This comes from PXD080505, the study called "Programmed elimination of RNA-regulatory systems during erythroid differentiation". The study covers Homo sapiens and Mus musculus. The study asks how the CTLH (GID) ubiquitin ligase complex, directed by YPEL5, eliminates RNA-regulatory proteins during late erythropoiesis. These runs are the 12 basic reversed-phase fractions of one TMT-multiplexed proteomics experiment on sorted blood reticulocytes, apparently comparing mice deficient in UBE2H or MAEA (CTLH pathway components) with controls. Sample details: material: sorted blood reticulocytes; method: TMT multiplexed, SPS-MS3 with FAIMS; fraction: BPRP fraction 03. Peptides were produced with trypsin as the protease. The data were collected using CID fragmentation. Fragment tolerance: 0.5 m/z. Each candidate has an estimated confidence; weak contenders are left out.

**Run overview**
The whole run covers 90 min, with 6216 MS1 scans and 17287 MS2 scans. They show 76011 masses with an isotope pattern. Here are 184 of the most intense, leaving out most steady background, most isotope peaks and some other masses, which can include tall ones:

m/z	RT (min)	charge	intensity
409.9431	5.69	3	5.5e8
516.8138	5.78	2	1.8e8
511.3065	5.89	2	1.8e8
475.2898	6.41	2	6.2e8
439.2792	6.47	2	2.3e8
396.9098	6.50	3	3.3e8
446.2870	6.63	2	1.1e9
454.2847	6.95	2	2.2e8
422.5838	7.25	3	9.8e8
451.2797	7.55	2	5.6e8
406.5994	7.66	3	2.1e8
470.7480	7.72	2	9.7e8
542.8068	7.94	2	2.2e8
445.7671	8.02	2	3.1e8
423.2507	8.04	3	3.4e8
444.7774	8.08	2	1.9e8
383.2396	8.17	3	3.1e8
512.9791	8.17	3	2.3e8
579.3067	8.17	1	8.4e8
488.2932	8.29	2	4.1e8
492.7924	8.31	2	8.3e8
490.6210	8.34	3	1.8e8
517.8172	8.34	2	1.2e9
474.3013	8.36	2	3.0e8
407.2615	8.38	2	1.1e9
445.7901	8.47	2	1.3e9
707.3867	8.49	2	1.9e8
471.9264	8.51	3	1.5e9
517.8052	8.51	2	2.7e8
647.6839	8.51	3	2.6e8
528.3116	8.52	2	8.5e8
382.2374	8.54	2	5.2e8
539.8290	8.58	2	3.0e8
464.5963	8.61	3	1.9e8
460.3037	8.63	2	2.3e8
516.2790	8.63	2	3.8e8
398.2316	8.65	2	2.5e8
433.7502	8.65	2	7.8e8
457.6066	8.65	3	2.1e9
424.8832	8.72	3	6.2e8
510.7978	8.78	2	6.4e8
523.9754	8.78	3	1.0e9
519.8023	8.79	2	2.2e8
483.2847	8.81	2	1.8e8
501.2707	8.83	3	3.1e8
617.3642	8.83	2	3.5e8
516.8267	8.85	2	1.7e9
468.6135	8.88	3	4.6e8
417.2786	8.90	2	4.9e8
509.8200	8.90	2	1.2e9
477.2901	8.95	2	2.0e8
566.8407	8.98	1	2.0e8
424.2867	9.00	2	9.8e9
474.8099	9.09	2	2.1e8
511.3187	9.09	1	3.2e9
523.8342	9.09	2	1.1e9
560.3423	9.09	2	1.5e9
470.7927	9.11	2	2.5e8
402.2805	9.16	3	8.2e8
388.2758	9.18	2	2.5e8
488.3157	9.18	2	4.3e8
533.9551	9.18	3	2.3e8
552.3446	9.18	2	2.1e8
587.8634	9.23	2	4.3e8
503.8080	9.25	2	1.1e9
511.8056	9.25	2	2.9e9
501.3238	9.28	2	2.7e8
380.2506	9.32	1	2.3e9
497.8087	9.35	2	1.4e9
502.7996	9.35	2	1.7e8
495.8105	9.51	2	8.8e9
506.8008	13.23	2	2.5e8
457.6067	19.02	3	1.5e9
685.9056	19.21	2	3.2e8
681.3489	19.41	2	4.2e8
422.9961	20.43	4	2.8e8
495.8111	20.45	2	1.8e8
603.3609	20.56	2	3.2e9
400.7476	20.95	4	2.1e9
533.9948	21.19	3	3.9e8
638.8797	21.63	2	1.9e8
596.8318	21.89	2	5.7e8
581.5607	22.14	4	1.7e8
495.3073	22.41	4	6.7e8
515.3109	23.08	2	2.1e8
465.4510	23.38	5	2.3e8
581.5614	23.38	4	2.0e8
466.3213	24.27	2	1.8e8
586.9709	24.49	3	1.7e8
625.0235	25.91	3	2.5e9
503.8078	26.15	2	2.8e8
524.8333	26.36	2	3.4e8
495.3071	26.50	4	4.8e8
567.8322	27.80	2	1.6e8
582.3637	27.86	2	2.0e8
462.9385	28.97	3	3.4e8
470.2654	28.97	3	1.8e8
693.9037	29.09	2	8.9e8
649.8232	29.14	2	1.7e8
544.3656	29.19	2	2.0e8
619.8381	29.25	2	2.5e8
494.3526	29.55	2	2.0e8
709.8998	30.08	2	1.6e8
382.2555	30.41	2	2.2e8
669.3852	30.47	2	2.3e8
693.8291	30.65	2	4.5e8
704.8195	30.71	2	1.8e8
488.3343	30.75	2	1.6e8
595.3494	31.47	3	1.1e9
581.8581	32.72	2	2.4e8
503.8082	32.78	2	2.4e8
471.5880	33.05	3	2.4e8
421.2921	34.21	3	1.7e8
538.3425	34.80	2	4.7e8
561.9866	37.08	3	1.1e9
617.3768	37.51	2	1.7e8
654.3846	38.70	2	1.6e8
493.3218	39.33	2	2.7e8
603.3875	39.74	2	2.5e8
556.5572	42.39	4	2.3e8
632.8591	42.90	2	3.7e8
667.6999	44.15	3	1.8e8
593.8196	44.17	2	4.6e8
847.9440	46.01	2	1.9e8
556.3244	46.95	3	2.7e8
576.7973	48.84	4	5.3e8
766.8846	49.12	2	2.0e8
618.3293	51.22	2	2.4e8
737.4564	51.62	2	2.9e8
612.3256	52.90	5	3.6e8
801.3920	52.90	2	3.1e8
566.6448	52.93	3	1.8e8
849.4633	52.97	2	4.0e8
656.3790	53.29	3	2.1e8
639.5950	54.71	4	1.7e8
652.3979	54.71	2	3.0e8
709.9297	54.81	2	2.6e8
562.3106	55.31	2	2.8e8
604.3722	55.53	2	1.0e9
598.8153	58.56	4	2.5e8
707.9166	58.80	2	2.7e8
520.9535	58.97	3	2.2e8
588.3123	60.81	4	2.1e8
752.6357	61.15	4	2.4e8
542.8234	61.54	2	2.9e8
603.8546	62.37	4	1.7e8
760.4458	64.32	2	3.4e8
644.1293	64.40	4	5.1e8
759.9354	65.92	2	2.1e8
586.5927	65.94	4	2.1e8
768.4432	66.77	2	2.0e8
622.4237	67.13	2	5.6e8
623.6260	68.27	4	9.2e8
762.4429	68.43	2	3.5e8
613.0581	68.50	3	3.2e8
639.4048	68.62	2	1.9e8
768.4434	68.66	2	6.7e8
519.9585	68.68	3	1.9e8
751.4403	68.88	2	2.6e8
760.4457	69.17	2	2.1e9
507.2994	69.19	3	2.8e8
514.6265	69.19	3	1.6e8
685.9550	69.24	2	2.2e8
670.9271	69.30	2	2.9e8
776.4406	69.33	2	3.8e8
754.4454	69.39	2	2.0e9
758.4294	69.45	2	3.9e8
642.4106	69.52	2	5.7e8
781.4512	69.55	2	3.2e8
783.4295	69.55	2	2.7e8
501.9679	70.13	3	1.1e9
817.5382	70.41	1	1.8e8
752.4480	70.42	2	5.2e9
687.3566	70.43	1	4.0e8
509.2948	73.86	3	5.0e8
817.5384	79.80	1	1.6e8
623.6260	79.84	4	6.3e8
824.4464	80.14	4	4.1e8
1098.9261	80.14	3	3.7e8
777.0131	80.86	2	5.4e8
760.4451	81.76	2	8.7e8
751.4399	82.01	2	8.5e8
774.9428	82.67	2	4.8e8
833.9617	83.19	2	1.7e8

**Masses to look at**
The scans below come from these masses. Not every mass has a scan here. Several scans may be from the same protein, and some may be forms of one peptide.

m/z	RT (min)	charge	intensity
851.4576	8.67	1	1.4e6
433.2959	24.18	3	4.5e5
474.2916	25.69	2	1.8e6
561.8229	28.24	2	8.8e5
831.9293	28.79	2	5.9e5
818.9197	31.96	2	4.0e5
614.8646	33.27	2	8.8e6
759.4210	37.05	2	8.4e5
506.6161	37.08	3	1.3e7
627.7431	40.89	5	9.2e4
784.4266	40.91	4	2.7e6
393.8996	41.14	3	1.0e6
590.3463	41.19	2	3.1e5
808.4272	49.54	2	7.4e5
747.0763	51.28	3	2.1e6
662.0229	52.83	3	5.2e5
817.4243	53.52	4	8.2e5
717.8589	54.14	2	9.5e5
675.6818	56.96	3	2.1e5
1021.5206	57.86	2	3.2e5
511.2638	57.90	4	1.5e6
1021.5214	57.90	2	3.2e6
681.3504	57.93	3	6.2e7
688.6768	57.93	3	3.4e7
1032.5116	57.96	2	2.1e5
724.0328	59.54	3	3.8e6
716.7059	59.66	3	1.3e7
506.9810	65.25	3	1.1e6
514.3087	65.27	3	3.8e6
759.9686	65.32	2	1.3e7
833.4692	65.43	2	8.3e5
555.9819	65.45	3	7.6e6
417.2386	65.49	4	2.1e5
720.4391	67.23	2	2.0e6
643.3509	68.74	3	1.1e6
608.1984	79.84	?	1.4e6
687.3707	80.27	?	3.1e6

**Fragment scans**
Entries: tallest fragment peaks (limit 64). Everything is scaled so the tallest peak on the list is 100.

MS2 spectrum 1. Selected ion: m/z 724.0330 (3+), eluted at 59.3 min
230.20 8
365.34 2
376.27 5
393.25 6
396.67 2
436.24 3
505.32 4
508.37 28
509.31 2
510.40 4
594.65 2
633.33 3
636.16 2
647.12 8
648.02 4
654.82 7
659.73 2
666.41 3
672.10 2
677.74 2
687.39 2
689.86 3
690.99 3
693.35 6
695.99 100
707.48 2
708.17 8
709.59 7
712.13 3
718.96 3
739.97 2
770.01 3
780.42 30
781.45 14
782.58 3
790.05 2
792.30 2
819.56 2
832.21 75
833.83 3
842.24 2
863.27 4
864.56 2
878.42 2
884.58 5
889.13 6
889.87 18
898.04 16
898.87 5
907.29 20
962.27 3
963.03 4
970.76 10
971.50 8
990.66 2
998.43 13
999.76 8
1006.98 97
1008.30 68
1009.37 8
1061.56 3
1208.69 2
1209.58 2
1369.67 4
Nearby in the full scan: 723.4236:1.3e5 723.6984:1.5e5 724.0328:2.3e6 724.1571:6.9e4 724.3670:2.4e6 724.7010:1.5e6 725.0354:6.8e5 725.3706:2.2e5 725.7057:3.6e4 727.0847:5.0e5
Interpreted peaks: 376.27 y1 +K[+229.1629], 505.32 y2 +E, 633.33 y3 +Q, 780.42 y4 +F, 1061.56 y7 +GSD[+21.9819], 1208.69 y8 +F, 689.86 y10^2+ +AV, 832.21 y13^2+ +GQV, 889.87 y14^2+ +D, 393.25 b1 +[+229.1629]-Y, 508.37 b2 +D, 693.35 b4 +GQ, 792.30 b5 +V, 695.99 b11^2+, 898.04 b14^2+ +FQE, 365.34 a1, 509.31 b2 13C, 781.45 y4 13C
Top hit: [+229.1629]-YDGQVAVFGSDFQEK[+229.1629] plus a sodium ion in place of a proton (+21.982 Da), site not determined
How sure: fairly high
Lower-ranked matches: none found
Source protein: Ubiquitin-like modifier-activating enzyme 1 (Uba1, Q02053)

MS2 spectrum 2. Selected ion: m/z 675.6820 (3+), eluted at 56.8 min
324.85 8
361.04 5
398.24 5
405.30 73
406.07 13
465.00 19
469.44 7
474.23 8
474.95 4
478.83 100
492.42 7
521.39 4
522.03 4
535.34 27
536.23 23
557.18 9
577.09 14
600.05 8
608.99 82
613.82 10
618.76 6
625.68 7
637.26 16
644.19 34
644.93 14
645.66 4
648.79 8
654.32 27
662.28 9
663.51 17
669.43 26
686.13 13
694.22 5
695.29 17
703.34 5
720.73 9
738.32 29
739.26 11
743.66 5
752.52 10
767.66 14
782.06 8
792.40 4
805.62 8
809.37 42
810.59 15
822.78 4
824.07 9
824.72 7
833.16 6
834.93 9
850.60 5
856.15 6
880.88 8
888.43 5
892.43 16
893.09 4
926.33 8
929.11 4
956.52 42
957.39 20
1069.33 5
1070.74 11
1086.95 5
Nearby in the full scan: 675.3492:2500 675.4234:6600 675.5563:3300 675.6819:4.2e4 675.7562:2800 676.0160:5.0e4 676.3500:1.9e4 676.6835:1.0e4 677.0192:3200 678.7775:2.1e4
Interpreted peaks: 474.23 y4, 637.26 y5 +Y, 738.32 y6 +T, 557.18 b3 +[+229.1629]-VVE, 644.19 b9^2+, 695.29 b10^2+ +T, 926.33 b14^2+, 824.07 b12-18^2+, 405.30 y7^2+ or b5^2+, 478.83 y8^2+ or b6^2+, 535.34 y9^2+ or b7^2+, 608.99 y10^2+ or b8^2+, 809.37 y7 or b5, 956.52 b6 or y8, 739.26 y6 13C
Top hit: [+229.1629]-VVEHDFIM[+15.9949]ATYLADR
How sure: high
Lower-ranked matches: none found
Source protein: ATP-binding cassette sub-family E member 1 (Abce1, P61222)

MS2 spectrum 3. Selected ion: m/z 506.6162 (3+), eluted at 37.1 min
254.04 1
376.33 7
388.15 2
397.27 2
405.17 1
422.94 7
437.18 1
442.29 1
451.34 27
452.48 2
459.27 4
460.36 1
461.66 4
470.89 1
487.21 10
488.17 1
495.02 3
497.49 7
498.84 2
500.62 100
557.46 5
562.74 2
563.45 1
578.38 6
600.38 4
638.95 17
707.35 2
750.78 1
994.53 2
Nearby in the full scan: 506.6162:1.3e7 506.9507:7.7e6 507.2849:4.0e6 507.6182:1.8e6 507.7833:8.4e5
Interpreted peaks: 376.33 y1 +K[+229.1629], 578.38 y3 +AM, 707.35 y4 +E, 422.94 y5^2+ +H, 451.34 y6^2+ +G, 557.46 y8^2+ +VL, 638.95 y9^2+ +Y, 487.21 b4-17, 600.38 b5-17, 397.27 b7-18^2+, 497.49 b9-18^2+, 500.62 precursor-18^3+, 488.17 b4-17 13C
Top hit: QLYVLGHEAMK[+229.1629]
How sure: high
Lower-ranked matches: none found
Source protein: Ubiquitin-like modifier-activating enzyme 1 (Uba1, Q02053) (or a close relative)

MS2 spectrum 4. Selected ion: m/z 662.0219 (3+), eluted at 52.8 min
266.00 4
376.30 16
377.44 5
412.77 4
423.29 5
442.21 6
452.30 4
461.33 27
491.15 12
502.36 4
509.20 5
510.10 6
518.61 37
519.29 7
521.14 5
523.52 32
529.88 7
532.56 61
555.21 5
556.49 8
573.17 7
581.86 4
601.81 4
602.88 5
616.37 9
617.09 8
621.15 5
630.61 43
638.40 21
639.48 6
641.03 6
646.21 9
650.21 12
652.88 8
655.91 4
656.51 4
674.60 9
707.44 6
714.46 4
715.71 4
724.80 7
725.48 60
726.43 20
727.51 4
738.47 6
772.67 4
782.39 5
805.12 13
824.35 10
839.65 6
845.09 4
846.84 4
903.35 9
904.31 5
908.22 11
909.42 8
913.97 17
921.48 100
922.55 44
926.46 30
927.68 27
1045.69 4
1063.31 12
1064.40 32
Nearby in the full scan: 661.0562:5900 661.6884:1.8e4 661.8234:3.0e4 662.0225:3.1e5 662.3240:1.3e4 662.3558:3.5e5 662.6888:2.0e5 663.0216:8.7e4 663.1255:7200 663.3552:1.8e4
Interpreted peaks: 376.30 y1 +K[+229.1629], 491.15 y2 +D, 638.40 y3 +F, 725.48 y4 +S, 824.35 y5 +V, 921.48 y6 +P, 461.33 y6^2+, 529.88 y7^2+ +H, 601.81 y9^2+ +GS, 442.21 b2 +[+229.1629]-D[-18.0106]D, 555.21 b3 +I, 782.39 b5 +LN, 926.46 b7 +GS, 1063.31 b8 +H, 532.56 b8^2+, 630.61 b10^2+ +PV, 805.12 b13^2+ +SFD, 903.35 y6-18, 523.52 b8-18^2+, 377.44 y1 13C, 639.48 y3 13C, 726.43 y4 13C, 904.31 y6-18 13C, 922.55 y6 13C
Top hit: [+229.1629]-D[-18.0106]DILNGSHPVSFDK[+229.1629]
How sure: low
Lower-ranked matches: [+229.1629]-DD[-18.0106]ILNGSHPVSFDK[+229.1629] [low]
The site of the modification is ambiguous.
Source protein: Talin-1 (Tln1, P26039)

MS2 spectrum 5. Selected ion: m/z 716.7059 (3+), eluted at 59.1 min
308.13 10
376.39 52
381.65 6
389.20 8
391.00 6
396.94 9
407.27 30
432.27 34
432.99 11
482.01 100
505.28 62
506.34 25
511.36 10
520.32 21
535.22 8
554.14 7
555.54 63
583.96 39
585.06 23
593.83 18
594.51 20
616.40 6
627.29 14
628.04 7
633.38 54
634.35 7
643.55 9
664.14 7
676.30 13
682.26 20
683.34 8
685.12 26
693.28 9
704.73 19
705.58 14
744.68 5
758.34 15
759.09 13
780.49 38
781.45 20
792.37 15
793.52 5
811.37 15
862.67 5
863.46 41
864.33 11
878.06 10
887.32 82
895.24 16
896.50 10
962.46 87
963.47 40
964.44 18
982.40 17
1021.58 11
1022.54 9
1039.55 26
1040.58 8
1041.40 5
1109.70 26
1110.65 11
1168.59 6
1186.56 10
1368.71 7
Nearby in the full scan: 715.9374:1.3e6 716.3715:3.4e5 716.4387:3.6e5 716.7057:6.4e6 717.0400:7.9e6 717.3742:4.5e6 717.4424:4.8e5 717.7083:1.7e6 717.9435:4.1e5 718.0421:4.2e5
Compared with scan 1, the neutral mass is about 21.98 Da lighter. Recurring here: scan 1's b4, b5, y1, y2, y3 and y4. Moved by the same mass, divided by the ion's charge: scan 1's b11^2+ to 685.12, b14^2+ to 887.32, y7 to 1039.55, y8 to 1186.56.
Interpreted peaks: 376.39 y1 +K[+229.1629], 505.28 y2 +E, 633.38 y3 +Q, 780.49 y4 +F, 391.00 y4^2+, 982.40 y6 +SD, 1039.55 y7 +G, 520.32 y7^2+, 1186.56 y8 +F, 593.83 y8^2+, 643.55 y9^2+ +V, 693.28 b4, 792.37 b5 +V, 863.46 b6 +A, 432.27 b6^2+, 962.46 b7 +V, 482.01 b7^2+, 1109.70 b8 +F, 555.54 b8^2+, 583.96 b9^2+ +G, 627.29 b10^2+ +S, 1368.71 b11 +D, 685.12 b11^2+, 758.34 b12^2+ +F, 887.32 b14^2+ +QE, 616.40 y3-17, 511.36 y7-18^2+, 1168.59 y8-18, 878.06 b14-18^2+, 506.34 y2 13C, 781.45 y4 13C, 793.52 b5 13C, 864.33 b6 13C, 963.47 b7 13C, 1040.58 y7 13C, 1110.65 b8 13C
Top hit: [+229.1629]-YDGQVAVFGSDFQEK[+229.1629]
How sure: high
Lower-ranked matches: none found
Source protein: Ubiquitin-like modifier-activating enzyme 1 (Uba1, Q02053)

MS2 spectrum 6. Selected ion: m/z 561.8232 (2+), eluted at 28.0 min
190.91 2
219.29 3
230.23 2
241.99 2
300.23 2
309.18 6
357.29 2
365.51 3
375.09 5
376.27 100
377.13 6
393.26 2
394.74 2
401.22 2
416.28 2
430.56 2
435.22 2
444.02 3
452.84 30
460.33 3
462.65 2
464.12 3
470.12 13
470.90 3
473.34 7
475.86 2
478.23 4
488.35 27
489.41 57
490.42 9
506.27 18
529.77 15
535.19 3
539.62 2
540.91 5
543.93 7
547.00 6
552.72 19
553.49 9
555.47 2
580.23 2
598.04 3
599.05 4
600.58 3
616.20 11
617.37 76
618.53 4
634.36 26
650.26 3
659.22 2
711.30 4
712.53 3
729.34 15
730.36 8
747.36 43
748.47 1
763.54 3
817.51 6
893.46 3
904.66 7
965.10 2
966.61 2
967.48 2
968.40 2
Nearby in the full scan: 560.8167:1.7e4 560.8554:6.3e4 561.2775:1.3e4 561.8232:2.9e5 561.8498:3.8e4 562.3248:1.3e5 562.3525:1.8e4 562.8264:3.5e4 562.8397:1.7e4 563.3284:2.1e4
Interpreted peaks: 376.27 y1 +K[+229.1629], 489.41 y2 +I, 617.37 y3 +Q, 817.51 y5 +SL, 904.66 y6 +S, 452.84 y6^2+, 506.27 b5, 634.36 b6 +Q, 747.36 b7 +I, 375.09 b4-18, 488.35 b5-18, 616.20 b6-18, 729.34 b7-18, 478.23 a5, 552.72 precursor-18^2+, 377.13 y1 13C, 490.42 y2 13C, 618.53 y3 13C, 748.47 b7 13C
Top hit: SMSSLQIK[+229.1629]
How sure: high
Lower-ranked matches: none found
Source protein: ATP-dependent RNA helicase DDX19A (Ddx19a, Q61655)

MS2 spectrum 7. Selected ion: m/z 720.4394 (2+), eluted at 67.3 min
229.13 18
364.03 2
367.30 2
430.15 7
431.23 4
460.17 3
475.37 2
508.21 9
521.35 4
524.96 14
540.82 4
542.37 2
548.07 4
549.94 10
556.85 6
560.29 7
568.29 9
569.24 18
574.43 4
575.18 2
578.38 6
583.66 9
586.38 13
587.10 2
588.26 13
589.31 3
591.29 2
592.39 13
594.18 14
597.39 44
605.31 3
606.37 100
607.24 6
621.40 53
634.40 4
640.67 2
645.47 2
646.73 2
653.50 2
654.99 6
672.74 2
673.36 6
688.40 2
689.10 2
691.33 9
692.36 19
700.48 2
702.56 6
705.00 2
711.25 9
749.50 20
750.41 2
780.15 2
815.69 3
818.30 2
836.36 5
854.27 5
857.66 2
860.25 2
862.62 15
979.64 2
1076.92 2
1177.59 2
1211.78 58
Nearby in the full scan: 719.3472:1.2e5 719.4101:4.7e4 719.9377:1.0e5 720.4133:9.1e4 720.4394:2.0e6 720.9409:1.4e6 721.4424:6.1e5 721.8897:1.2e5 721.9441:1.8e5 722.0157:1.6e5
Interpreted peaks: 229.13 y2 +PI, 586.38 y3 +K[+229.1629], 749.50 y4 +Y, 862.62 y5 +L, 578.38 b5, 691.33 b6 +L, 1211.78 b8 +YK[+229.1629], 606.37 b8^2+, 560.29 b5-18, 673.36 b6-18, 836.36 b7-18, 597.39 b8-18^2+, 711.25 precursor-18^2+, 750.41 y4 13C
Top hit: YVTTLLYK[+229.1629]PI
How sure: high
Lower-ranked matches: none found
Source protein: 5'-AMP-activated protein kinase subunit beta-1 (Prkab1, Q9R078) (or a close relative)

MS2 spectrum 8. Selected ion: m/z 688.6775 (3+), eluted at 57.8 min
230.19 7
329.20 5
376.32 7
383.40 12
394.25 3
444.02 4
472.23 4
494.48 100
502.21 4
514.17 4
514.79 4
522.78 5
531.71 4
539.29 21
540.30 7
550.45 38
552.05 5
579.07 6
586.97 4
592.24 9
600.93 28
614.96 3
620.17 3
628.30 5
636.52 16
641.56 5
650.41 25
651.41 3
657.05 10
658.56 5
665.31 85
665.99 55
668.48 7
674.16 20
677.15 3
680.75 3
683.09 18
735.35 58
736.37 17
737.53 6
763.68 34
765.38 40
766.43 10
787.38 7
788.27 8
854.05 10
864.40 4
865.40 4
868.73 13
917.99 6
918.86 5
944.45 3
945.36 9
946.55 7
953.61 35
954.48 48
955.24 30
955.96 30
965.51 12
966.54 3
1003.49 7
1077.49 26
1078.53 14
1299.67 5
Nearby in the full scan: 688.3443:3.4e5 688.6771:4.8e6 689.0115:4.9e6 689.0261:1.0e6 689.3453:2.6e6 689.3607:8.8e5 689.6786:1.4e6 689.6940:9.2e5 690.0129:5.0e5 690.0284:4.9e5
Interpreted peaks: 376.32 y1 +K[+229.1629], 539.29 y2 +Y, 668.48 y3 +E, 765.38 y4 +P, 383.40 y4^2+, 864.40 y5 +V, 965.51 y6 +T, 552.05 y7^2+ +D[+21.9819], 665.31 y9^2+ +LN, 788.27 y11^2+ +MD, 868.73 y12^2+ +C[+57.0215], 329.20 b1 +[+229.1629]-V, 620.17 b3 +C[+57.0215]M, 735.35 b4 +D, 550.45 b7^2+ +LND[+21.9819], 600.93 b8^2+ +T, 1299.67 b9 +V, 763.68 b11^2+ +PE, 944.45 b6-18, 945.36 b6-17, 650.41 b9^2+ or y3-18, 540.30 y2 13C, 736.37 b4 13C, 766.43 y4 13C, 946.55 b6-17 13C, 966.54 y6 13C
Top hit: [+229.1629]-VC[+57.0215]MDLNDTVPEYK[+229.1629] plus a sodium ion in place of a proton (+21.982 Da), site not determined
How sure: fairly high
Lower-ranked matches: none found
Source protein: Guanine deaminase (Gda, Q9R111)

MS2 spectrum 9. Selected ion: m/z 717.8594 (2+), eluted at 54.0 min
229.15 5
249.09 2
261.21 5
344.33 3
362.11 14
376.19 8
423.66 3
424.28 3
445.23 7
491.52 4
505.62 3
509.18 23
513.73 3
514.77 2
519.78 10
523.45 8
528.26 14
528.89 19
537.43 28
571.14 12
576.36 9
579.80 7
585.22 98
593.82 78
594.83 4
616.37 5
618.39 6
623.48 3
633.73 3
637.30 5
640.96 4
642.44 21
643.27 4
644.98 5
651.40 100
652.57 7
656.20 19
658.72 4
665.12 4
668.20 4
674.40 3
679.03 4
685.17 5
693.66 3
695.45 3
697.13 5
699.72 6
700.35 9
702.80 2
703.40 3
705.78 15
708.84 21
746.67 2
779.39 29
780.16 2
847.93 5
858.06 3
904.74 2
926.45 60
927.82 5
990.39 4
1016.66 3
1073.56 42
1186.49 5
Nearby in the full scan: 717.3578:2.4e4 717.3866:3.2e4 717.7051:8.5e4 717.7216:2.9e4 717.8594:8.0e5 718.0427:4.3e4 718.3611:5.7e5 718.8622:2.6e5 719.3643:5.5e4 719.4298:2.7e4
Interpreted peaks: 249.09 y2 +DD, 362.11 y3 +L, 509.18 y4 +F, 656.20 y5 +F, 990.39 y8 +GNY, 445.23 b2 +K[+229.1629]S, 616.37 b4 +GN, 779.39 b5 +Y, 926.45 b6 +F, 1073.56 b7 +F, 537.43 b7^2+, 1186.49 b8 +L, 593.82 b8^2+, 651.40 b9^2+ +D, 528.26 b7-18^2+, 642.44 b9-18^2+, 708.84 precursor-18^2+
Top hit: K[+229.1629]SGNYFFLDD
How sure: fairly high
Lower-ranked matches: none found
Source protein: ATP-binding cassette sub-family E member 1 (Abce1, P61222)

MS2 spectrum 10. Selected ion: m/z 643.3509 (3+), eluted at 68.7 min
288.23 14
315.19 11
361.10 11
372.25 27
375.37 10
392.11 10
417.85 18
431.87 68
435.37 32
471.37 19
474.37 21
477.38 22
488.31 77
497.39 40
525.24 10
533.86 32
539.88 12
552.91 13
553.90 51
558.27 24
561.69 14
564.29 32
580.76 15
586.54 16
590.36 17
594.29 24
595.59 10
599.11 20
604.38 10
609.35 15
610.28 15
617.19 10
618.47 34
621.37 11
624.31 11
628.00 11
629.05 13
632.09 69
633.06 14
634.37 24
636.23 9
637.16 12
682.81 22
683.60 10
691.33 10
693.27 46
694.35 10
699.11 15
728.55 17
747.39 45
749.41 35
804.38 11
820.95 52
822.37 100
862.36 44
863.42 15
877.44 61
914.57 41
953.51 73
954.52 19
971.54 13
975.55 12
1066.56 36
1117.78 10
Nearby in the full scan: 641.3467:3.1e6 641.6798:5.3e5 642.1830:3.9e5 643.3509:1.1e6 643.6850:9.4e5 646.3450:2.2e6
Interpreted peaks: 288.23 y2 +IR, 435.37 y3 +F, 564.29 y4 +E, 693.27 y5 +E, 822.37 y6 +E, 953.51 y7 +M, 477.38 y7^2+, 1066.56 y8 +L, 533.86 y8^2+, 590.36 y9^2+ +L, 471.37 b2 +IK[+229.1629], 586.54 b3 +D, 749.41 b4 +Y, 375.37 b4^2+, 862.36 b5 +L, 431.87 b5^2+, 975.55 b6 +L, 488.31 b6^2+, 553.90 b7^2+ +M, 618.47 b8^2+ +E, 682.81 b9^2+ +E, 747.39 b10^2+ +E, 820.95 b11^2+ +F, 877.44 b12^2+ +I, 609.35 b8-18^2+, 558.27 a3, 694.35 y5 13C, 863.42 b5 13C, 954.52 y7 13C
Top hit: IK[+229.1629]DYLLMEEEFIR
How sure: high
Lower-ranked matches: none found
Source protein: 26S proteasome regulatory subunit 4 (Psmc1, P62192)

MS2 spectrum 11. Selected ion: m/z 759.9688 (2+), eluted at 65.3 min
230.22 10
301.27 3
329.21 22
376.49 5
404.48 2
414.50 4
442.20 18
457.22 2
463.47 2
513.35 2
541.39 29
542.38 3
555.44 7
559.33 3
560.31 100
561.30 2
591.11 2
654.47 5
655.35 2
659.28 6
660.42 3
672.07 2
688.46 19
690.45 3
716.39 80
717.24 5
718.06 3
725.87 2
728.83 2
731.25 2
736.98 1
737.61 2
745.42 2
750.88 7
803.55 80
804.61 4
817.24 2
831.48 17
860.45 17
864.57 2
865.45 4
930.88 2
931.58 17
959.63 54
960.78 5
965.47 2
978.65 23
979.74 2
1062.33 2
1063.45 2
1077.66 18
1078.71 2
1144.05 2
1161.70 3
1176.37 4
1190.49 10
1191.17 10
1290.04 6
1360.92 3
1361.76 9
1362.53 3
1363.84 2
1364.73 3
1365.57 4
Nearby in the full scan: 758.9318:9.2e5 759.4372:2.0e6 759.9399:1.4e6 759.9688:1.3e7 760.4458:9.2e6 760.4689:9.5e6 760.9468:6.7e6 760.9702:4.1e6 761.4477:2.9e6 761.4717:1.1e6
Interpreted peaks: 376.49 y1 +K[+229.1629], 560.31 y3 +PS, 659.28 y4 +V, 716.39 y5 +G, 831.48 y6 +D, 978.65 y7 +F, 1077.66 y8 +V, 1190.49 y9 +I, 329.21 b1 +[+229.1629]-V, 442.20 b2 +I, 541.39 b3 +V, 688.46 b4 +F, 803.55 b5 +D, 860.45 b6 +G, 959.63 b7 +V, 301.27 a1, 414.50 a2, 513.35 a3, 931.58 a7, 750.88 precursor-18^2+, 561.30 y3 13C, 717.24 y5 13C, 804.61 b5 13C, 960.78 b7 13C, 979.74 y7 13C, 1078.71 y8 13C
Top hit: [+229.1629]-VIVFDGVPSK[+229.1629]
How sure: high
Lower-ranked matches: none found
Source protein: ATP-binding cassette sub-family E member 1 (Abce1, P61222)

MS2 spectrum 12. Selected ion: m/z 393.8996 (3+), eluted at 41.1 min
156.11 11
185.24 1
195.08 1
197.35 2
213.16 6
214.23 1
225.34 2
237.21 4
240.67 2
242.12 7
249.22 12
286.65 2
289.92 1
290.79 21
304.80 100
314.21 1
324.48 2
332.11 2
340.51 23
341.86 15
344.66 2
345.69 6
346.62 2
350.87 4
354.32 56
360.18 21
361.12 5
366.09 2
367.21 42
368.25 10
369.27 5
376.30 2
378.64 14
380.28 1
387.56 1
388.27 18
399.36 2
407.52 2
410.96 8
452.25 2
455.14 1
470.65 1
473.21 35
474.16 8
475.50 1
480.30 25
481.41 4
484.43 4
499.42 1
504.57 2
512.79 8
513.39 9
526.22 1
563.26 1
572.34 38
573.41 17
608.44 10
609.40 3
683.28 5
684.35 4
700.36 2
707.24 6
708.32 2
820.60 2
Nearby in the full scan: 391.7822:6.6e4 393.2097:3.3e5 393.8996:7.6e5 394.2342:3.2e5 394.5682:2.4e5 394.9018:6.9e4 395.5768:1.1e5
Interpreted peaks: 156.11 y1 +H, 213.16 y2 +G, 360.18 y3 +F, 473.21 y4 +I, 237.21 y4^2+, 572.34 y5 +V, 700.36 y6 +Q, 350.87 y6^2+, 367.21 b1 +[+229.1629]-H, 480.30 b2 +L, 240.67 b2^2+, 608.44 b3 +Q, 304.80 b3^2+, 354.32 b4^2+ +V, 820.60 b5 +I, 410.96 b5^2+, 484.43 b6^2+ +F, 512.79 b7^2+ +G, 388.27 precursor-18^3+, 361.12 y3 13C, 368.25 b1 13C, 474.16 y4 13C, 481.41 b2 13C, 573.41 y5 13C, 609.40 b3 13C
Top hit: [+229.1629]-HLQVIFGH
How sure: high
Lower-ranked matches: none found
Source protein: Ubiquitin carboxyl-terminal hydrolase 9X (Usp9x, P70398) (or a close relative)

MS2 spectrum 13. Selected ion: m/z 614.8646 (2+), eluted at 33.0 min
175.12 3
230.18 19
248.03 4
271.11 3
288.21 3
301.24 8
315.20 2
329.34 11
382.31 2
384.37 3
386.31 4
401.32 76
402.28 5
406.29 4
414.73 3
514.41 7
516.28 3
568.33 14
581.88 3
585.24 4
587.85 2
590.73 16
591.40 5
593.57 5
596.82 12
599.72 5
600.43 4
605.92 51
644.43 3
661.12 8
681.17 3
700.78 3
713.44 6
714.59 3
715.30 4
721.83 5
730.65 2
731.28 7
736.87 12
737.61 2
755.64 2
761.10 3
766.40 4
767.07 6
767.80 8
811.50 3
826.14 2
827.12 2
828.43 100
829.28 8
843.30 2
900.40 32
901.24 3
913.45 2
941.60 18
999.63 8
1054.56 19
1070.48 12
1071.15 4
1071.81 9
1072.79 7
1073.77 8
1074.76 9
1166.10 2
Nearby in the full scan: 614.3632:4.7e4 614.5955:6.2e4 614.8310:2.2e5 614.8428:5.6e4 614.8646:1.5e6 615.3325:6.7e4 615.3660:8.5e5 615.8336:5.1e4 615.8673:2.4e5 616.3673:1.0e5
Interpreted peaks: 175.12 y1 +R, 288.21 y2 +L, 401.32 y3 +I, 516.28 y4 +D, 644.43 y5 +Q, 715.30 y6 +A, 900.40 y8 +GQ, 329.34 b1 +[+229.1629]-V, 386.31 b2 +G, 514.41 b3 +Q, 585.24 b4 +A, 713.44 b5 +Q, 828.43 b6 +D, 941.60 b7 +I, 1054.56 b8 +L, 271.11 y2-17, 384.37 y3-17, 568.33 b4-17, 811.50 b6-17, 301.24 a1, 605.92 precursor-18^2+, 402.28 y3 13C, 714.59 b5 13C, 829.28 b6 13C, 901.24 y8 13C
Top hit: [+229.1629]-VGQAQDILR
How sure: high
Lower-ranked matches: none found
Source protein: Docking protein 1 (Dok1, P97465)

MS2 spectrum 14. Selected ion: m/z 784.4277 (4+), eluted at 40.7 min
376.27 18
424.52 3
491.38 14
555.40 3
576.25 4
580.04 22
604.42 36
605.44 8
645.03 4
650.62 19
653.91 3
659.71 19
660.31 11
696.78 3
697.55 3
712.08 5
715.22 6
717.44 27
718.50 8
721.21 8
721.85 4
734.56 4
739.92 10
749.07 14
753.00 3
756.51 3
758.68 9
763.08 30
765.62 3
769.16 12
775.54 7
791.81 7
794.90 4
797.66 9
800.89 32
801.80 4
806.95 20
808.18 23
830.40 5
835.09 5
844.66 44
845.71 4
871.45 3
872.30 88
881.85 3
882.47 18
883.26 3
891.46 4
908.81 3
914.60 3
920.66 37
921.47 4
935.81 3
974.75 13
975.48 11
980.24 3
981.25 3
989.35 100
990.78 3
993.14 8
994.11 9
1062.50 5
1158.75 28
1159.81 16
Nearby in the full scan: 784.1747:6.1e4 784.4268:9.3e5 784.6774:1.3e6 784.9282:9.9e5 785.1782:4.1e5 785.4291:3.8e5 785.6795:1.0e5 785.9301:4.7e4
Interpreted peaks: 376.27 y1 +K[+229.1629], 491.38 y2 +D, 604.42 y3 +I, 717.44 y4 +I, 974.75 y7 +GSL, 1158.75 y9 +PS, 580.04 y9^2+, 908.81 y15^2+, 749.07 y19^3+, 891.46 b7, 660.31 b11^2+, 758.68 b13^2+ +PV, 808.18 b14^2+ +V, 872.30 b15^2+ +Q, 920.66 b16^2+ +P, 989.35 b17^2+ +H, 769.16 b21^3+, 806.95 b22^3+ +L, 844.66 b23^3+ +I, 882.47 b24^3+ +I, 605.44 y3 13C, 718.50 y4 13C, 1159.81 y9 13C
Top hit: [+229.1629]-TSASGEEANSRPVVQPHPSGSLIIDK[+229.1629]
How sure: high
Lower-ranked matches: none found
Source protein: PDZ and LIM domain protein 1 (Pdlim1, O70400)

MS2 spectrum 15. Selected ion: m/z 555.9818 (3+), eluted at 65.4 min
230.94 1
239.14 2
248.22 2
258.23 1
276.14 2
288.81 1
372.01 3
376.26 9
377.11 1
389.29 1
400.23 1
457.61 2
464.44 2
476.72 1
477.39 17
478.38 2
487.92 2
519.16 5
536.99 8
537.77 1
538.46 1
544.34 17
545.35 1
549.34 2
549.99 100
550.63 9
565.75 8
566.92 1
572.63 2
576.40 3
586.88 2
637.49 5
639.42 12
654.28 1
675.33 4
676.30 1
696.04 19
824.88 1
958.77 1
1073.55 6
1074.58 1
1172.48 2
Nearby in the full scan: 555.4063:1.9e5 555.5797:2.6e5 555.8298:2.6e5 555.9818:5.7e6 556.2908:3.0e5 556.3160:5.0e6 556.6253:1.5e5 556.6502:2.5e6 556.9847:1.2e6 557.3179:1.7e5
Interpreted peaks: 376.26 y1 +K[+229.1629], 477.39 y2 +T, 576.40 y3 +V, 487.92 y6^2+ +PWD, 565.75 y7^2+ +R, 639.42 y8^2+ +F, 696.04 y9^2+ +L, 519.16 b4-17, 675.33 b5-17, 1073.55 b8-17, 536.99 b8-18^2+, 549.99 precursor-18^3+, 377.11 y1 13C, 478.38 y2 13C, 676.30 b5-17 13C, 1074.58 b8-17 13C
Top hit: QFLFRPWDVTK[+229.1629]
How sure: high
Lower-ranked matches: none found
Source protein: Ubiquitin-like modifier-activating enzyme 1 (Uba1, Q02053)

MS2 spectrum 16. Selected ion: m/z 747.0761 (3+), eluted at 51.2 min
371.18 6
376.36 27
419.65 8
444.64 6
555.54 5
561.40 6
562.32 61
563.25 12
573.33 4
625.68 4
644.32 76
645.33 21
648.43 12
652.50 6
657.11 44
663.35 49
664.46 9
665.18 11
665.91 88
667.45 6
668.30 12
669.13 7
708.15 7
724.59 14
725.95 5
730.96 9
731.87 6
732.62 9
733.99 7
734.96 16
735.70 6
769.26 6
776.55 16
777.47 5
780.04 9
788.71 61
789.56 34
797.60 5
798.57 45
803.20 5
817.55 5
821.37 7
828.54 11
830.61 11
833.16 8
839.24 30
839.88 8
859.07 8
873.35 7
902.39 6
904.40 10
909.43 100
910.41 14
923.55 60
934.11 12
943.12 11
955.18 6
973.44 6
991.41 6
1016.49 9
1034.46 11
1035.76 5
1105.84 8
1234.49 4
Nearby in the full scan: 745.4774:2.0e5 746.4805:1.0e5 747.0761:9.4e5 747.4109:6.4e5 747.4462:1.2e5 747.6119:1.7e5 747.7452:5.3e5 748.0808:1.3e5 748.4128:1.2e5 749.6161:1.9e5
Interpreted peaks: 376.36 y1 +K[+229.1629], 562.32 y2 +W, 663.35 y3 +T, 776.55 y4 +L, 904.40 y5 +Q, 991.41 y6 +S, 665.91 y9^2+ +PQN, 798.57 y12^2+ +PPA, 573.33 b3 +[+229.1629]-DVE, 644.32 b4 +A, 909.43 b7 +PPA, 668.30 b11^2+, 732.62 b12^2+ +Q, 788.71 b13^2+ +L, 839.24 b14^2+ +T, 780.04 b13-18^2+, 830.61 b14-18^2+, 923.55 b15-18^2+, 563.25 y2 13C, 664.46 y3 13C, 777.47 y4 13C, 910.41 b7 13C
Top hit: [+229.1629]-DVEAPPAPQNSQLTWK[+229.1629]
How sure: high
Lower-ranked matches: none found
Source protein: Striatin-3 (Strn3, Q9ERG2)

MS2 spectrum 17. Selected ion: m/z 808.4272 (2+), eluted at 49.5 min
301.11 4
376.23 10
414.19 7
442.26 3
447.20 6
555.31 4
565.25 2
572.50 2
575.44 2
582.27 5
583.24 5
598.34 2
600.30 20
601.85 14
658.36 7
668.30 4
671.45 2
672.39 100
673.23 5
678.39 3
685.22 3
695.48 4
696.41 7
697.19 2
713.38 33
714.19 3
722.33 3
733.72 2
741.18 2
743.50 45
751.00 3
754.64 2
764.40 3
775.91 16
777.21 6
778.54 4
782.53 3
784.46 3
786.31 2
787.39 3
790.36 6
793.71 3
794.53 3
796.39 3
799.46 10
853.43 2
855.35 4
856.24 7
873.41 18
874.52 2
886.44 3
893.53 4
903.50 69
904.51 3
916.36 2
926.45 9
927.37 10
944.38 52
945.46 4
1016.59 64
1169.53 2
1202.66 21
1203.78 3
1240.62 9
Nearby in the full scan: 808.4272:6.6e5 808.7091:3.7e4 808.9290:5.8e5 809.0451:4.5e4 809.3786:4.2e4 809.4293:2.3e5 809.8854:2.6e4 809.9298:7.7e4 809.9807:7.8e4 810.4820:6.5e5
Interpreted peaks: 376.23 y1 +K[+229.1629], 447.20 y2 +A, 575.44 y3 +Q, 672.39 y4 +P, 743.50 y5 +A, 903.50 y6 +C[+57.0215], 1016.59 y7 +L, 1202.66 y8 +W, 601.85 y8^2+, 658.36 y9^2+ +L, 751.00 y11^2+ +GQ, 301.11 b3 +DGQ, 414.19 b4 +L, 600.30 b5 +W, 713.38 b6 +L, 873.41 b7 +C[+57.0215], 944.38 b8 +A, 1169.53 b10 +PQ, 1240.62 b11 +A, 886.44 y6-17, 582.27 b5-18, 583.24 b5-17, 696.41 b6-17, 855.35 b7-18, 926.45 b8-18, 927.37 b8-17, 799.46 precursor-18^2+, 673.23 y4 13C, 714.19 b6 13C, 874.52 b7 13C, 904.51 y6 13C, 945.46 b8 13C, 1203.78 y8 13C
Top hit: DGQLWLC[+57.0215]APQAK[+229.1629]
How sure: high
Lower-ranked matches: none found
Source protein: Ubiquitin carboxyl-terminal hydrolase 9X (Usp9x, P70398) (or a close relative)

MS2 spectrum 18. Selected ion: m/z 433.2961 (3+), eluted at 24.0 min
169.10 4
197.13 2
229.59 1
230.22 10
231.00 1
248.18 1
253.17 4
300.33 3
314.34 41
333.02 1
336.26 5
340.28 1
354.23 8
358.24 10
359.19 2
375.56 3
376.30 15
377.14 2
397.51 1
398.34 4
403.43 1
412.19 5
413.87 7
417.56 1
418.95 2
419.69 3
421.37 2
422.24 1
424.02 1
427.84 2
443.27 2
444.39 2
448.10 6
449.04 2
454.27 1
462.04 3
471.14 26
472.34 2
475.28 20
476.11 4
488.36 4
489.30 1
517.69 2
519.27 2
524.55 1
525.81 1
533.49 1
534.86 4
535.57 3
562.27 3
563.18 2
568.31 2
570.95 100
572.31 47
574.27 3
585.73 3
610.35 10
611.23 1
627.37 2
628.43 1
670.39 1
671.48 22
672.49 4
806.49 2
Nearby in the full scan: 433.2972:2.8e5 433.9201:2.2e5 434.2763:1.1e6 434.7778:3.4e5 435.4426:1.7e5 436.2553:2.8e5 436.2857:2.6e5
Interpreted peaks: 376.30 y1 +K[+229.1629], 475.28 y2 +V, 671.48 y4 +PV, 336.26 y4^2+, 471.14 y6^2+ +LR, 358.24 b1 +[+229.1629]-Q, 627.37 b3 +LR, 412.19 b5^2+ +PV, 610.35 b3-17, 314.34 b3^2+ or y6^3+, 359.19 b1 13C, 377.14 y1 13C, 476.11 y2 13C, 611.23 b3-17 13C, 672.49 y4 13C
Top hit: [+229.1629]-QLRPVVK[+229.1629]
How sure: high
Lower-ranked matches: none found
Source protein: 3'-5' exoribonuclease HELZ2 (Helz2, E9QAM5)

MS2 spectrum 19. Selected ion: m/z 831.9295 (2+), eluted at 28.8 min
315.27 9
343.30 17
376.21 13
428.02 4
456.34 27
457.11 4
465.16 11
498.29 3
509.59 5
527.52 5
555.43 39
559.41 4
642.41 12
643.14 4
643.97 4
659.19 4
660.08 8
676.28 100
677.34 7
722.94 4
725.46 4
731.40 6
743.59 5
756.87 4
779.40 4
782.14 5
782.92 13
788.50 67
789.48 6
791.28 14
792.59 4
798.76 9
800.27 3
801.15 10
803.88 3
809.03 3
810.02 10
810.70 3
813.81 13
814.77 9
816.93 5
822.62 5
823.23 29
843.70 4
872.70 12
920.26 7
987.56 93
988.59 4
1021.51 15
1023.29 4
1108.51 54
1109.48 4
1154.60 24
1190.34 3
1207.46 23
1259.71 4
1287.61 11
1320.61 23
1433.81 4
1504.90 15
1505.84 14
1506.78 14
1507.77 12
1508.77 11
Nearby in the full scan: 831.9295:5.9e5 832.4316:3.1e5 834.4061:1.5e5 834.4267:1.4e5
Interpreted peaks: 376.21 y3 +NSR, 676.28 y6 +GNE, 791.28 y7 +D, 920.26 y8 +E, 1021.51 y9 +T, 1108.51 y10 +S, 1207.46 y11 +V, 1320.61 y12 +L, 343.30 b1 +[+229.1629]-L, 456.34 b2 +L, 555.43 b3 +V, 642.41 b4 +S, 743.59 b5 +T, 987.56 b7 +ED, 1287.61 b10 +GNE, 659.19 y6-17, 725.46 b5-18, 315.27 a1, 527.52 a3, 1259.71 a10, 823.23 precursor-18^2+, 677.34 y6 13C, 988.59 b7 13C, 1109.48 y10 13C
Top hit: [+229.1629]-LLVSTEDGNENSR
How sure: high
Lower-ranked matches: none found
Source protein: 3'-5' exoribonuclease HELZ2 (Helz2, E9QAM5)

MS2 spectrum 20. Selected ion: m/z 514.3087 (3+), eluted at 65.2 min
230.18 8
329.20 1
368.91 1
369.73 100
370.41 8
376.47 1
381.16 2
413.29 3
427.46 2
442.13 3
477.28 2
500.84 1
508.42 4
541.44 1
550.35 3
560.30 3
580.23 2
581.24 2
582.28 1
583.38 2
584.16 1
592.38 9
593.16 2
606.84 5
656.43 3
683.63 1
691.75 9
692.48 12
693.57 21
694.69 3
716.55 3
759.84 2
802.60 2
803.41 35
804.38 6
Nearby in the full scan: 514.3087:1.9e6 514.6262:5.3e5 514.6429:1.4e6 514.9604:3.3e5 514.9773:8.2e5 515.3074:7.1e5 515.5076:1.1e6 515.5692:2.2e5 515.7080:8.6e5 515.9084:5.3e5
Interpreted peaks: 560.30 y3 +PSK[+229.1629], 716.55 y5 +GV, 550.35 y8^2+ +VFD[+21.9819], 606.84 y9^2+ +I, 413.29 b5^2+, 508.42 precursor-18^3+
Top hit: [+229.1629]-VIVFDGVPSK[+229.1629] + a sodium ion in place of a proton (+21.982 Da) (site open)
How sure: low
Lower-ranked matches: none found
Source protein: ATP-binding cassette sub-family E member 1 (Abce1, P61222), if the peptide is right

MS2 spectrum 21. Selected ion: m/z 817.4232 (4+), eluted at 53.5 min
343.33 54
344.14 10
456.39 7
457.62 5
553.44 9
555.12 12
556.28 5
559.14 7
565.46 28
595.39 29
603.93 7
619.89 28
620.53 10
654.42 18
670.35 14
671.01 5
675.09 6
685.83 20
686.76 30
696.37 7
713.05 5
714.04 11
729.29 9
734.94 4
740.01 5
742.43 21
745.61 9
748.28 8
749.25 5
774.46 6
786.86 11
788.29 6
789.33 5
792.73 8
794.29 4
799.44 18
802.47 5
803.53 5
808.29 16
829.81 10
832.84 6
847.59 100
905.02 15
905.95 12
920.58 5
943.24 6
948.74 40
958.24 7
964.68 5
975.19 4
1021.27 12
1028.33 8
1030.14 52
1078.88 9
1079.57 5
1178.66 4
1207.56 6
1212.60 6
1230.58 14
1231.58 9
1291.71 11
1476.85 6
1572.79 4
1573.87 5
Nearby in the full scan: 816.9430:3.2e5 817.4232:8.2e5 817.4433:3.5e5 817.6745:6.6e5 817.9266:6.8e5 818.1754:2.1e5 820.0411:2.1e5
Interpreted peaks: 619.89 y11^2+, 670.35 y12^2+ +T, 742.43 y14^2+ +GS, 847.59 y16^2+ +PL, 565.46 y16^3+, 905.02 y17^2+ +D, 603.93 y17^3+, 948.74 y18^2+ +S, 1030.14 y19^2+ +Y, 1079.57 y20^2+ +V, 343.33 b1 +[+229.1629]-I, 1207.56 b10, 685.83 b11^2+ +Y, 1572.79 b13 +SD, 786.86 b13^2+, 920.58 b16^2+ +PLG, 1021.27 y19-18^2+ or b8
Top hit: [+229.1629]-IPPGPSQDSVYSDPLGSTPAGAGEGVHSK[+229.1629] with an M+1 precursor
How sure: fairly high
Lower-ranked matches: none found
Source protein: Docking protein 1 (Dok1, P97465)

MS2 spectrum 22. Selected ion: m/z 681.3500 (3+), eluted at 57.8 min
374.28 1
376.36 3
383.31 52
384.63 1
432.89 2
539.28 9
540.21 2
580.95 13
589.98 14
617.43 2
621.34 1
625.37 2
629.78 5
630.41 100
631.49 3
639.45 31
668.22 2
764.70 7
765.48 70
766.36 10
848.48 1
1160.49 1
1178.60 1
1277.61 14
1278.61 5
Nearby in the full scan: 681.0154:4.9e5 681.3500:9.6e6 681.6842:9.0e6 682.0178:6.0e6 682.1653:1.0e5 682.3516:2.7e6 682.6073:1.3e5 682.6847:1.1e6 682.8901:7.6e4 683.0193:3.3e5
Relative to scan 8, the neutral mass is about 21.98 Da lighter. Recurring here: that scan's y1, y3, y4 and y4^2+. Moved by the same mass, divided by the ion's charge: scan 8's b8^2+ to 589.98, b9 to 1277.61.
Interpreted peaks: 376.36 y1 +K[+229.1629], 668.22 y3 +EY, 765.48 y4 +P, 383.31 y4^2+, 848.48 b5, 1178.60 b8 +NDT, 589.98 b8^2+, 1277.61 b9 +V, 639.45 b9^2+, 580.95 b8-18^2+, 630.41 b9-18^2+, 539.28 y2 or b7^2+, 766.36 y4 13C, 1278.61 b9 13C
Top hit: [+229.1629]-VC[+57.0215]MDLNDTVPEYK[+229.1629]
How sure: high
Lower-ranked matches: none found
Source protein: Guanine deaminase (Gda, Q9R111)

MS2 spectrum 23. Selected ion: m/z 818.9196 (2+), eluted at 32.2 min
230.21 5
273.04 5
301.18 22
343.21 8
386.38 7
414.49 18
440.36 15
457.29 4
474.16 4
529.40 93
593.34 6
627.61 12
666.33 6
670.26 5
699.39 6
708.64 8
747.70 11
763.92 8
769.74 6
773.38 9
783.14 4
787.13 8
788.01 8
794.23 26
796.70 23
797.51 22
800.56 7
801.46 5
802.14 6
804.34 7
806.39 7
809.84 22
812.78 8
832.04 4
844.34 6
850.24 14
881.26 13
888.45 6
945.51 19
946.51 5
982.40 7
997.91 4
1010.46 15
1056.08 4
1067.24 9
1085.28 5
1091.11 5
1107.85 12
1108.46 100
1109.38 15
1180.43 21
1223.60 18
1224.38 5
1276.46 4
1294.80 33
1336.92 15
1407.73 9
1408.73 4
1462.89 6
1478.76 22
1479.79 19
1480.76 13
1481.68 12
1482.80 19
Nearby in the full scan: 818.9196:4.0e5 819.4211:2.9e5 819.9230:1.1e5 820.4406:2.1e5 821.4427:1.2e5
Interpreted peaks: 343.21 y3 +PAR, 457.29 y4 +N, 627.61 y6 +GI, 844.34 y8 +GC[+57.0215], 945.51 y9 +T, 1108.46 y10 +Y, 1223.60 y11 +D, 1336.92 y12 +I, 301.18 b1 +[+229.1629]-A, 414.49 b2 +I, 529.40 b3 +D, 1010.46 b7, 1180.43 b9 +GI, 1294.80 b10 +N, 1462.89 b12 +PA, 440.36 y4-17, 386.38 a2, 809.84 precursor-18^2+, 946.51 y9 13C, 1109.38 y10 13C
Top hit: [+229.1629]-AIDYTGC[+57.0215]GINPAR
How sure: high
Lower-ranked matches: none found
Source protein: Aquaporin-1 (Aqp1, Q02013)

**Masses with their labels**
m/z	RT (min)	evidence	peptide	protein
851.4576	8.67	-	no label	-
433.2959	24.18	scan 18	[+229.1629]-QLRPVVK[+229.1629]	Helz2
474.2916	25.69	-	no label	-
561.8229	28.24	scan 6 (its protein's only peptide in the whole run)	SMSSLQIK[+229.1629]	Ddx19a (rests on one peptide)
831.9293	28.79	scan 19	[+229.1629]-LLVSTEDGNENSR	Helz2
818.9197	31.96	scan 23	[+229.1629]-AIDYTGC[+57.0215]GINPAR	Aqp1
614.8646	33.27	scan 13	[+229.1629]-VGQAQDILR	Dok1
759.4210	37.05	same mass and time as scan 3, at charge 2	QLYVLGHEAMK[+229.1629]	Uba1 (or a close relative)
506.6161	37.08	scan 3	QLYVLGHEAMK[+229.1629]	Uba1 (or a close relative)
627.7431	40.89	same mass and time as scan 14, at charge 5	[+229.1629]-TSASGEEANSRPVVQPHPSGSLIIDK[+229.1629]	Pdlim1
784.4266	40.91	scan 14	[+229.1629]-TSASGEEANSRPVVQPHPSGSLIIDK[+229.1629]	Pdlim1
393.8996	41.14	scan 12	[+229.1629]-HLQVIFGH	Usp9x (or a close relative)
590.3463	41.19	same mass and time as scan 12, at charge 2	[+229.1629]-HLQVIFGH	Usp9x (or a close relative)
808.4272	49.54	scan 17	DGQLWLC[+57.0215]APQAK[+229.1629]	Usp9x (or a close relative)
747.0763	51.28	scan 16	[+229.1629]-DVEAPPAPQNSQLTWK[+229.1629]	Strn3
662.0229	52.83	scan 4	[+229.1629]-D[-18.0106]DILNGSHPVSFDK[+229.1629] (site uncertain)	Tln1
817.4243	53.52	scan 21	[+229.1629]-IPPGPSQDSVYSDPLGSTPAGAGEGVHSK[+229.1629] with an M+1 precursor	Dok1
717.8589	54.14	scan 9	K[+229.1629]SGNYFFLDD	Abce1
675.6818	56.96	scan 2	[+229.1629]-VVEHDFIM[+15.9949]ATYLADR	Abce1
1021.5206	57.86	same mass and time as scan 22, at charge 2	[+229.1629]-VC[+57.0215]MDLNDTVPEYK[+229.1629]	Gda
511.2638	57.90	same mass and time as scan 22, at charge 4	[+229.1629]-VC[+57.0215]MDLNDTVPEYK[+229.1629]	Gda
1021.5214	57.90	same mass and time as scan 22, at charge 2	[+229.1629]-VC[+57.0215]MDLNDTVPEYK[+229.1629]	Gda
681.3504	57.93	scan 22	[+229.1629]-VC[+57.0215]MDLNDTVPEYK[+229.1629]	Gda
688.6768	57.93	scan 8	[+229.1629]-VC[+57.0215]MDLNDTVPEYK[+229.1629] and a sodium ion in place of a proton (+21.982 Da), position not fixed by the fragments	Gda
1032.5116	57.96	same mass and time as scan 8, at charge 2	[+229.1629]-VC[+57.0215]MDLNDTVPEYK[+229.1629], carrying a sodium ion in place of a proton (+21.982 Da) at an undetermined site	Gda
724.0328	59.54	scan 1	[+229.1629]-YDGQVAVFGSDFQEK[+229.1629], carrying a sodium ion in place of a proton (+21.982 Da) at an undetermined site	Uba1
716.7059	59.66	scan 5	[+229.1629]-YDGQVAVFGSDFQEK[+229.1629]	Uba1
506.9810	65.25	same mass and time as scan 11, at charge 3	[+229.1629]-VIVFDGVPSK[+229.1629]	Abce1
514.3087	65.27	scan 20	[+229.1629]-VIVFDGVPSK[+229.1629] + a sodium ion in place of a proton (+21.982 Da) (site open) (only a guess)	Abce1, if the peptide is right
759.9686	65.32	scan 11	[+229.1629]-VIVFDGVPSK[+229.1629]	Abce1
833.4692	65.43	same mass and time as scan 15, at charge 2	QFLFRPWDVTK[+229.1629]	Uba1
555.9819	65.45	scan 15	QFLFRPWDVTK[+229.1629]	Uba1
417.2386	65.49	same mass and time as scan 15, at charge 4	QFLFRPWDVTK[+229.1629]	Uba1
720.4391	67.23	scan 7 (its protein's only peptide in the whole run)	YVTTLLYK[+229.1629]PI	Prkab1 (or a close relative) (rests on one peptide)
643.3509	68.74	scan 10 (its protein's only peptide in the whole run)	IK[+229.1629]DYLLMEEEFIR	Psmc1 (rests on one peptide)
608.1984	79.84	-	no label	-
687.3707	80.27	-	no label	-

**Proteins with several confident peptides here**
- Scans 1, 3, 5 and 15: 3 peptides of Ubiquitin-like modifier-activating enzyme 1 (Uba1, Q02053). These scans cover residues 58-68, 451-465 and 516-526 of its 1058 residues. 1 of the peptides could also come from a close relative.
- Scans 2, 9 and 11: 3 peptides of ATP-binding cassette sub-family E member 1 (Abce1, P61222). These scans cover residues 517-541 and 590-599 of its 599 residues. Scan 20 may belong here too.
- Scans 12 and 17: 2 peptides of Ubiquitin carboxyl-terminal hydrolase 9X (Usp9x, P70398). These scans cover residues 667-678 and 1646-1653 of its 2559 residues. Each could also come from a close relative.
- Scans 13 and 21: 2 peptides of Docking protein 1 (Dok1, P97465). These scans cover residues 258-266 and 304-332 of its 482 residues.
- Scans 18 and 19: 2 peptides of 3'-5' exoribonuclease HELZ2 (Helz2, E9QAM5). These scans cover residues 2689-2695 and 2777-2789 of its 2947 residues.